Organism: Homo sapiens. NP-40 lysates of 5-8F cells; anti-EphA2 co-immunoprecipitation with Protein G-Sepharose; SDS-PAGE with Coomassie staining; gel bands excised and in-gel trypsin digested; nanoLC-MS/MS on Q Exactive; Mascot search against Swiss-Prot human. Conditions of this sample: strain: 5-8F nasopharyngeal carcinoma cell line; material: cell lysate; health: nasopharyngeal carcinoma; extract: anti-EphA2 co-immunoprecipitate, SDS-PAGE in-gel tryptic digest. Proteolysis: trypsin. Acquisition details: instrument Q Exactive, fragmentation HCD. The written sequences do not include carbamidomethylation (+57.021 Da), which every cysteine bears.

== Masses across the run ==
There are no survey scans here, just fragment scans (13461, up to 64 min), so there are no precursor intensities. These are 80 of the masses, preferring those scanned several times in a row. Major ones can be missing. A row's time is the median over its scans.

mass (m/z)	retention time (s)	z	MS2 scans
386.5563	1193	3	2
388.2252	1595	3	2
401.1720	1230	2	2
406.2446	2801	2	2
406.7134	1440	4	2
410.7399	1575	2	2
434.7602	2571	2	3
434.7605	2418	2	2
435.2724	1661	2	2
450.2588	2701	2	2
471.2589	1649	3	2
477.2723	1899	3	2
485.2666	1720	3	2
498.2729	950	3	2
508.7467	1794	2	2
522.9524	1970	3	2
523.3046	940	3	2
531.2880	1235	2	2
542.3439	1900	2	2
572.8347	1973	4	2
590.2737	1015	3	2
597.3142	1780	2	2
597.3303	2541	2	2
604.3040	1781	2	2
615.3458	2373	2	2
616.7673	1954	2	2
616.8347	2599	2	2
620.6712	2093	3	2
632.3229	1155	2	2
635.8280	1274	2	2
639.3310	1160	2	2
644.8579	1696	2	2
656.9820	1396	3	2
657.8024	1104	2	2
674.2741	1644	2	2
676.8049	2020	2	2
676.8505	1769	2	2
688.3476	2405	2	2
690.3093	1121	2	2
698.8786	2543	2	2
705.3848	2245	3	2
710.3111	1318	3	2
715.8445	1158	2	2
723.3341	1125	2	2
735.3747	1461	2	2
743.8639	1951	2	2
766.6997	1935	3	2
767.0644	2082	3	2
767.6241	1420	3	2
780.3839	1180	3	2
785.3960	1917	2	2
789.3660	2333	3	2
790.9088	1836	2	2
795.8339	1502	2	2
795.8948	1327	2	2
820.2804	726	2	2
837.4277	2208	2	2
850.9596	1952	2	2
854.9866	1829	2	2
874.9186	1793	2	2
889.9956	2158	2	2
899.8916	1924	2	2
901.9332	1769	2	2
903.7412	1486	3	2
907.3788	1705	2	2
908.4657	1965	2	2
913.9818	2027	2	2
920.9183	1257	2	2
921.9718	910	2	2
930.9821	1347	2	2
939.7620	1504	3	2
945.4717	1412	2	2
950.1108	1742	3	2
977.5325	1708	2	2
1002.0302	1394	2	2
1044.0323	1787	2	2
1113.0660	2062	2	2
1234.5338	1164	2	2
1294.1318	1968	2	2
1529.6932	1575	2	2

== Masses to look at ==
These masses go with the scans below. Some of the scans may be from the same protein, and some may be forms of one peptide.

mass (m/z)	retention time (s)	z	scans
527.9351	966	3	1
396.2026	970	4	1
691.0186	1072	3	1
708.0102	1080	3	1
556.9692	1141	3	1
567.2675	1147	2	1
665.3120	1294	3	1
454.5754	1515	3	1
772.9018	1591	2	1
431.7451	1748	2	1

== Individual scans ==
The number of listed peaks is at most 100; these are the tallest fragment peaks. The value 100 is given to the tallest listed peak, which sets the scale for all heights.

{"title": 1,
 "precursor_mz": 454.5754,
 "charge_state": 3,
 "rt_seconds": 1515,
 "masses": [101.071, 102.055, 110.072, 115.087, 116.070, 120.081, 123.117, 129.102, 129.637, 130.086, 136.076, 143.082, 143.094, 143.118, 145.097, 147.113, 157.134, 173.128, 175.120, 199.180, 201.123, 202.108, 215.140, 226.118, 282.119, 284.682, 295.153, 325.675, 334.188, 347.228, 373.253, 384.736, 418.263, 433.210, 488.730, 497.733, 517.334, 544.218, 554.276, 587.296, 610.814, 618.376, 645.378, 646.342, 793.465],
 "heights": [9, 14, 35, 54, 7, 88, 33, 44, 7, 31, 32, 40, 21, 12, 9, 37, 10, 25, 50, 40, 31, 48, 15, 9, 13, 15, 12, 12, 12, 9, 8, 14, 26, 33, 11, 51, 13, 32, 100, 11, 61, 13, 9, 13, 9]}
Annotation: 147.113 (y(1)); 347.228 (y(3)); 418.263 (y(4)); 517.334 (y(5)); 618.376 (y(6)); 282.119 (b(3)); 544.218 (b(5)); 129.102 (y(1)-H2O); 130.086 (y(1)-NH3); 201.123 (y(4)-NH3^2); 110.072 (H immonium); 120.081 (F immonium)
Assignment: SGHFDVTTVASIK [confident]
Source protein: Disks large homolog 5 (DLG5, Q8TDM6)

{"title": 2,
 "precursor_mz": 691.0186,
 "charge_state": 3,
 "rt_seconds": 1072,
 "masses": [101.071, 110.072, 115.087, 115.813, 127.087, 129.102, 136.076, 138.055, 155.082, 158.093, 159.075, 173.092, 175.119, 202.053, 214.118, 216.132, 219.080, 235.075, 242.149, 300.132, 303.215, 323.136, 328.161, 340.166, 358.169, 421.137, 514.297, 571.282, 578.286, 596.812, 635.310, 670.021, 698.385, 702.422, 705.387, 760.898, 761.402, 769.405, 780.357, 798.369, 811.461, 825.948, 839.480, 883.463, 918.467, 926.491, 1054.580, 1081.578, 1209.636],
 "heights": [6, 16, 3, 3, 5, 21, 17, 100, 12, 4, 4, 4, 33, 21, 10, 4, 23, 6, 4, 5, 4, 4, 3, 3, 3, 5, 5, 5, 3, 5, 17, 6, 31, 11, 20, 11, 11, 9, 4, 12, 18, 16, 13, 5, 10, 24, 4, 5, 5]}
Annotation: 175.119 (y(1)); 303.215 (y(2)); 702.422 (y(6)); 839.480 (y(7)); 1081.578 (y(9)); 1209.636 (y(10)); 705.387 (y(12)^2); 769.405 (y(13)^2); 825.948 (y(14)^2); 883.463 (y(15)^2); 219.080 (b(2)); 421.137 (b(4)); 158.093 (y(1)-NH3); 596.812 (y(10)-NH3^2); 760.898 (y(13)-NH3^2); 918.467 (y(16)-NH3^2); 155.082 (b(2)-CH4SO); 101.071 (Q immonium); 110.072 (H immonium); 761.402 (y(13)-NH3^2 M+1)
Assignment: AM(+15.99)SDLQSLQNQHTNALKR [confident]
Source protein: Disks large homolog 5 (DLG5, Q8TDM6)
Another precursor seems to contribute: VNNKDLPSPIER [z=2] - 214.118 (b(2)); 328.161 (b(3)); 514.297 (y(4)); 571.282 (b(5)); 811.461 (y(7)); 926.491 (y(8)); 1054.580 (y(9))

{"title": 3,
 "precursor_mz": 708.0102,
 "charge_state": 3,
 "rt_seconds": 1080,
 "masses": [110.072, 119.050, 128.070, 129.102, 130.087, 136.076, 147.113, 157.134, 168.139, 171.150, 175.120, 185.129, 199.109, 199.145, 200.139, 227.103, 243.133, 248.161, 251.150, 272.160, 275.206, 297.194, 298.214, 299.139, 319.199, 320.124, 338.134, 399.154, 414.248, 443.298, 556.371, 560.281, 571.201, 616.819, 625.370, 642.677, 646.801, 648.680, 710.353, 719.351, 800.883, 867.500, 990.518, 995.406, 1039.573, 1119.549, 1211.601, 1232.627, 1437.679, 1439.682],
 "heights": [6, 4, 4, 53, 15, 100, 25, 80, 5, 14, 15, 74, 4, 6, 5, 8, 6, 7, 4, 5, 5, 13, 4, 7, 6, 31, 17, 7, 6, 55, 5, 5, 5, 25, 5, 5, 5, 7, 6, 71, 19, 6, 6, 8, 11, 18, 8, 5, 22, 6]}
Annotation: 147.113 (y(1)); 275.206 (y(2)); 443.298 (y(4)); 867.500 (y(8)); 1211.601 (y(12)); 1437.679 (y(14)); 719.351 (y(14)^2); 800.883 (y(15)^2); 185.129 (b(2)); 272.160 (b(3)); 129.102 (y(1)-H2O); 130.087 (y(1)-NH3); 710.353 (y(14)-H2O^2); 157.134 (a(2)); 199.109 (internal PE-CO); 200.139 (internal AK); 227.103 (internal PE); 251.150 (internal HL); 297.194 (internal PAK); 320.124 (internal SSY-H2O); 338.134 (internal SSY); 399.154 (internal PEGD); 571.201 (internal PEGDGD); 110.072 (H immonium); 136.076 (Y immonium)
Assignment: IASSYYPEGDGDSSHLPAKK [confident]
Source protein: Disks large homolog 5 (DLG5, Q8TDM6)

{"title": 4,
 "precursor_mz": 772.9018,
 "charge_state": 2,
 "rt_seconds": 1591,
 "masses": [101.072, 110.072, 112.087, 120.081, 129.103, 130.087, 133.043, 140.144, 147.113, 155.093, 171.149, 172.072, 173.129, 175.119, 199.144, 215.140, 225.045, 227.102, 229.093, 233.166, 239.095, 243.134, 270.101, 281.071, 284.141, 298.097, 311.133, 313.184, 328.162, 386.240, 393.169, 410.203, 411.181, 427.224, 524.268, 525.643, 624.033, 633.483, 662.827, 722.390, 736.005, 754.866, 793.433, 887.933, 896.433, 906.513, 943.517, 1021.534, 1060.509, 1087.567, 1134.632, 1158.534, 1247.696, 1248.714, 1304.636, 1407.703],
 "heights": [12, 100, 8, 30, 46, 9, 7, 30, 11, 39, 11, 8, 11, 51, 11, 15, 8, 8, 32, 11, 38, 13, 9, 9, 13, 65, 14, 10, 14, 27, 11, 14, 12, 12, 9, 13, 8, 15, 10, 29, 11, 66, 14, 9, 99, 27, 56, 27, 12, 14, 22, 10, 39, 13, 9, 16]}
Annotation: 175.119 (y(1)); 722.390 (y(6)); 793.433 (y(7)); 906.513 (y(8)); 1021.534 (y(9)); 1134.632 (y(10)); 1247.696 (y(11)); 298.097 (b(2)); 411.181 (b(3)); 524.268 (b(4)); 393.169 (b(3)-H2O); 270.101 (a(2)); 110.072 (H immonium); 112.087 (R-NH3 immonium); 133.043 (C(cam) immonium)
Assignment: HCLLDIAPHAIER [probable]
Source protein: Disks large homolog 5 (DLG5, Q8TDM6)

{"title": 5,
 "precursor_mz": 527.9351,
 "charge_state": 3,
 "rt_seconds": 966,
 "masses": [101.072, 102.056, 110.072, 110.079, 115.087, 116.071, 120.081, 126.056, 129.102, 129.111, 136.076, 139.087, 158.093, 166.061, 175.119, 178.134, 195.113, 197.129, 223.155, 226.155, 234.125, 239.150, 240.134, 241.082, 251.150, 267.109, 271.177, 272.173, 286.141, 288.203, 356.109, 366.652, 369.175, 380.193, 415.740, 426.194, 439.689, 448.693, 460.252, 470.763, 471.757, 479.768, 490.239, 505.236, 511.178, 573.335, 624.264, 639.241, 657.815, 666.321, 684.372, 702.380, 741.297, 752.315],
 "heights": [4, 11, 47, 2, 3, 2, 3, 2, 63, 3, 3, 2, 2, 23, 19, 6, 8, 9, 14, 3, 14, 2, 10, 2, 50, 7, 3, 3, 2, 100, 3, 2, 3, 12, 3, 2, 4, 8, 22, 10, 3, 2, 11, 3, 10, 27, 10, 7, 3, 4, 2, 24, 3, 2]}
Annotation: 175.119 (y(1)); 288.203 (y(2)); 460.252 (y(4)); 573.335 (y(5)); 702.380 (y(6)); 415.740 (y(7)^2); 479.768 (y(8)^2); 666.321 (y(11)^2); 490.239 (y(12)^3); 251.150 (b(2)); 380.193 (b(3)); 624.264 (b(5)); 752.315 (b(6)); 505.236 (b(8)^2); 158.093 (y(1)-NH3); 271.177 (y(2)-NH3); 684.372 (y(6)-H2O); 470.763 (y(8)-H2O^2); 657.815 (y(11)-NH3^2); 223.155 (a(2)); 267.109 (internal HE); 286.141 (internal IGD); 511.178 (internal HEED); 101.072 (Q immonium); 102.056 (E immonium); 110.072 (H immonium)
Assignment: LHEEDQKEIGDLR [confident]
Source protein: Disks large homolog 5 (DLG5, Q8TDM6)

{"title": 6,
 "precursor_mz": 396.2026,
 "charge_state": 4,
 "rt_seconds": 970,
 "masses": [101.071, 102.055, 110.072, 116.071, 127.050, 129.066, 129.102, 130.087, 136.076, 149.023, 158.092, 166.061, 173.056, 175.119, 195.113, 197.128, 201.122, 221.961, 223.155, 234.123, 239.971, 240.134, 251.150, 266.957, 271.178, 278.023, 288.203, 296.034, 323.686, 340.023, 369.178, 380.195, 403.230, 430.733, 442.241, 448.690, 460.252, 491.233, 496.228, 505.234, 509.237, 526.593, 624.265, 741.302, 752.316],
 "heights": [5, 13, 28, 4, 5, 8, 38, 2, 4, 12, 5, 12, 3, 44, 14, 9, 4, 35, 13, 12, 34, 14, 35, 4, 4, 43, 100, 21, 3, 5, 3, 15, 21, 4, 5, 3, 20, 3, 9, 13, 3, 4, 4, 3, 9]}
The same neutral mass as scan 5, in a different charge state and at about the same time. Shared peaks include that scan's b(2), b(3), b(5), b(6), b(8)^2, y(1), y(2) and y(4).
Annotation: 175.119 (y(1)); 288.203 (y(2)); 403.230 (y(3)); 460.252 (y(4)); 251.150 (b(2)); 380.195 (b(3)); 509.237 (b(4)); 624.265 (b(5)); 752.316 (b(6)); 505.234 (b(8)^2); 158.092 (y(1)-NH3); 271.178 (y(2)-NH3); 442.241 (y(4)-H2O); 496.228 (b(8)-H2O^2); 223.155 (a(2)); 173.056 (internal GD); 101.071 (Q immonium); 102.055 (E immonium); 110.072 (H immonium)
Assignment: LHEEDQKEIGDLR [confident]
Source protein: Disks large homolog 5 (DLG5, Q8TDM6)

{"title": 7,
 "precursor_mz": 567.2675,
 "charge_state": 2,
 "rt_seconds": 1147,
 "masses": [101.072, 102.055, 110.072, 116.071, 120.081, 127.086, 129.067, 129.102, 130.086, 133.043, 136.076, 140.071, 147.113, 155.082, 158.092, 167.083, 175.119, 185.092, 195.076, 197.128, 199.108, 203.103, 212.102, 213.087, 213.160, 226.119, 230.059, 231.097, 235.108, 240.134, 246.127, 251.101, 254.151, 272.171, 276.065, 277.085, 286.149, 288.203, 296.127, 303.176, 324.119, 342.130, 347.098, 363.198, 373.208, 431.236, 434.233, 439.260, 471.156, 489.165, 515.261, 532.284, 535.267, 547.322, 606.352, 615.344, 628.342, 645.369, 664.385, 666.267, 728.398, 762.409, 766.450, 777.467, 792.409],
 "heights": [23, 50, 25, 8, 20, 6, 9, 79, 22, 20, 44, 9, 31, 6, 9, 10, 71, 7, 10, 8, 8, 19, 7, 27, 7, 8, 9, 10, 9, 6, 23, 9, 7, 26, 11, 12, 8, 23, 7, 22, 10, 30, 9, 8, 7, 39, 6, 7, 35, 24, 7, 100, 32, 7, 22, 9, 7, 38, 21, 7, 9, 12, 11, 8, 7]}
Annotation: 175.119 (y(1)); 303.176 (y(2)); 431.236 (y(3)); 532.284 (y(4)); 645.369 (y(5)); 792.409 (y(6)); 213.087 (b(2)); 342.130 (b(3)); 489.165 (b(4)); 158.092 (y(1)-NH3); 286.149 (y(2)-NH3); 515.261 (y(4)-NH3); 628.342 (y(5)-NH3); 195.076 (b(2)-H2O); 324.119 (b(3)-H2O); 471.156 (b(4)-H2O); 185.092 (a(2)); 535.267 (p-CH4SO^2); 101.072 (Q immonium); 102.055 (E immonium)
Assignment: (-17.03)-QTEM(+15.99)LTQQR [confident]
Source protein: Disks large homolog 5 (DLG5, Q8TDM6)

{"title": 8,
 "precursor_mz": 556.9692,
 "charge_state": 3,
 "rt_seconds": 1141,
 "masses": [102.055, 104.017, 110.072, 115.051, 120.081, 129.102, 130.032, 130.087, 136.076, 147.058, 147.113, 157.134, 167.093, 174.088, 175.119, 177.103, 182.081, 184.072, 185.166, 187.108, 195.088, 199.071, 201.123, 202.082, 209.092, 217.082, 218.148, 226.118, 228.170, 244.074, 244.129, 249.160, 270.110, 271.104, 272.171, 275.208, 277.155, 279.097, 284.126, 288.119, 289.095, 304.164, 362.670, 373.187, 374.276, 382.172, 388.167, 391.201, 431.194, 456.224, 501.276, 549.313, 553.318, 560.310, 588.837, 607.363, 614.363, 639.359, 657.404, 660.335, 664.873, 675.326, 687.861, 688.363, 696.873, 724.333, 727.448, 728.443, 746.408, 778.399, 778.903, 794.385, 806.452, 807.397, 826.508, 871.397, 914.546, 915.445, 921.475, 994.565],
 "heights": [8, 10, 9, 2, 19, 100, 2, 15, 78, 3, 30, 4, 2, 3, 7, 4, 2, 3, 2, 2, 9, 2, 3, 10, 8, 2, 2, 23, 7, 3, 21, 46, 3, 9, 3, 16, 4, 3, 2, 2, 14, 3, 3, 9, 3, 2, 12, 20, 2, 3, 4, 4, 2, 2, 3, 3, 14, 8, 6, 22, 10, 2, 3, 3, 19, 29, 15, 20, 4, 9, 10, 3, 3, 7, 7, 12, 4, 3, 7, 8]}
Annotation: 147.113 (y(1)); 275.208 (y(2)); 374.276 (y(3)); 553.318 (y(9)^2); 588.837 (y(10)^2); 639.359 (y(11)^2); 696.873 (y(12)^2); 778.399 (y(13)^2); 277.155 (b(2)); 129.102 (y(1)-H2O); 130.087 (y(1)-NH3); 607.363 (y(11)-CH4SO^2); 664.873 (y(12)-CH4SO^2); 688.363 (y(12)-NH3^2); 746.408 (y(13)-CH4SO^2); 249.160 (a(2)); 270.110 (internal DTA-H2O); 288.119 (internal DTA); 102.055 (E immonium); 136.076 (Y immonium); 778.903 (y(13)^2 M+1)
Assignment: LYDTAM(+15.99)DKLEVVKK [confident]
Source protein: Disks large homolog 5 (DLG5, Q8TDM6)

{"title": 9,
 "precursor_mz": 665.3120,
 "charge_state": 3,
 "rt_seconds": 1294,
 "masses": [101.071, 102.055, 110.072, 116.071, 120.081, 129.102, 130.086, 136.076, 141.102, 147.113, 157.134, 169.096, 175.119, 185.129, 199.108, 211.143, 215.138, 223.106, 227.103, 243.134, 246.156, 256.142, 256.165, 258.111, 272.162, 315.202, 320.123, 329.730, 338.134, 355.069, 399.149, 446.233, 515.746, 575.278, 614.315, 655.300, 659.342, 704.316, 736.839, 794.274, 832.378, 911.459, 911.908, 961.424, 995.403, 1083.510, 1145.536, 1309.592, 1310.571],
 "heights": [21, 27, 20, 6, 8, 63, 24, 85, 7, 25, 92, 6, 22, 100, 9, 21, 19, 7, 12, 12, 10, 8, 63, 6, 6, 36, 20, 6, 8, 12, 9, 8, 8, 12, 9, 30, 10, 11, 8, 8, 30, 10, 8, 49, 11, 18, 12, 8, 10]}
Compared with scan 3, the neutral mass is about 128.09 Da lighter. Recurring here: that scan's b(2), b(3) and y(1). Shifted by that mass, divided by the ion's charge: scan 3's y(4) to 315.202 (y(3) here), y(12) to 1083.510 (y(11) here), y(14) to 1309.592 (y(13) here), y(14)^2 to 655.300 (y(13)^2 here), y(15)^2 to 736.839 (y(14)^2 here).
Annotation: 147.113 (y(1)); 315.202 (y(3)); 911.459 (y(9)); 1083.510 (y(11)); 1309.592 (y(13)); 655.300 (y(13)^2); 736.839 (y(14)^2); 185.129 (b(2)); 272.162 (b(3)); 129.102 (y(1)-H2O); 130.086 (y(1)-NH3); 157.134 (a(2)); 141.102 (internal PA-CO); 169.096 (internal PA); 199.108 (internal PE-CO); 211.143 (internal LP); 227.103 (internal PE); 320.123 (internal SSY-H2O); 338.134 (internal SSY); 399.149 (internal PEGD); 102.055 (E immonium); 110.072 (H immonium); 136.076 (Y immonium)
Assignment: IASSYYPEGDGDSSHLPAK [probable]
Source protein: Disks large homolog 5 (DLG5, Q8TDM6)

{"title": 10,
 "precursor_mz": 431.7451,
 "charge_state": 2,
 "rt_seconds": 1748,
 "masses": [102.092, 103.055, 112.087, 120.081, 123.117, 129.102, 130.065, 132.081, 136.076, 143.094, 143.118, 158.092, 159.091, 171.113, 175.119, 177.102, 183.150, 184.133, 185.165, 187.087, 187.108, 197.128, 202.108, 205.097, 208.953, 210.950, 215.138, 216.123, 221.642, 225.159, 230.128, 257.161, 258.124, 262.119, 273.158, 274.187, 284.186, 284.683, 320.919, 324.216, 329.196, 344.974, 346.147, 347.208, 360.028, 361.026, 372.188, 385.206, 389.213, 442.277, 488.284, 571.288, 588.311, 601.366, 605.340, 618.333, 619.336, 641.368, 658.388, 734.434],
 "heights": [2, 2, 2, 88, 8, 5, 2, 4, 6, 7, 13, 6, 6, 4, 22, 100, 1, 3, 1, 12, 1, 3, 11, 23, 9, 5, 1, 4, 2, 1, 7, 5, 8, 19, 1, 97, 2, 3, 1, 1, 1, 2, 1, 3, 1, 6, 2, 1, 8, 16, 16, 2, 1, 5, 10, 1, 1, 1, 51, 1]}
Annotation: 175.119 (y(1)); 274.187 (y(2)); 389.213 (y(3)); 488.284 (y(4)); 601.366 (y(5)); 658.388 (y(6)); 205.097 (b(2)); 262.119 (b(3)); 158.092 (y(1)-NH3); 257.161 (y(2)-NH3); 372.188 (y(3)-NH3); 641.368 (y(6)-NH3); 187.087 (b(2)-H2O); 571.288 (b(6)-H2O); 177.102 (a(2)); 143.118 (internal GL-CO); 171.113 (internal GL); 385.206 (internal GLVD); 112.087 (R-NH3 immonium); 120.081 (F immonium)
Assignment: GFGLVDVR [confident]
Source protein: Disks large homolog 5 (DLG5, Q8TDM6)

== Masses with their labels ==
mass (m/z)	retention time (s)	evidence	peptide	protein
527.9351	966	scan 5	LHEEDQKEIGDLR	DLG5
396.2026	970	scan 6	LHEEDQKEIGDLR	DLG5
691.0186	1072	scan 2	AM(+15.99)SDLQSLQNQHTNALKR	DLG5
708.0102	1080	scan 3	IASSYYPEGDGDSSHLPAKK	DLG5
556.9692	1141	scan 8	LYDTAM(+15.99)DKLEVVKK	DLG5
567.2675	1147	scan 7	(-17.03)-QTEM(+15.99)LTQQR	DLG5
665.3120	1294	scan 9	IASSYYPEGDGDSSHLPAK	DLG5
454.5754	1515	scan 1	SGHFDVTTVASIK	DLG5
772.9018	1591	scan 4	HCLLDIAPHAIER	DLG5
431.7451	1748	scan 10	GFGLVDVR	DLG5

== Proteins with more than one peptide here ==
- Scans 1, 2, 3, 4, 5, 6, 7, 8, 9 and 10: 9 peptides of Disks large homolog 5 (DLG5, Q8TDM6). These scans cover residues 198-215, 271-283, 302-315, 351-359, 904-911, 1073-1092, 1795-1807 and 1815-1827 of its 1919 residues.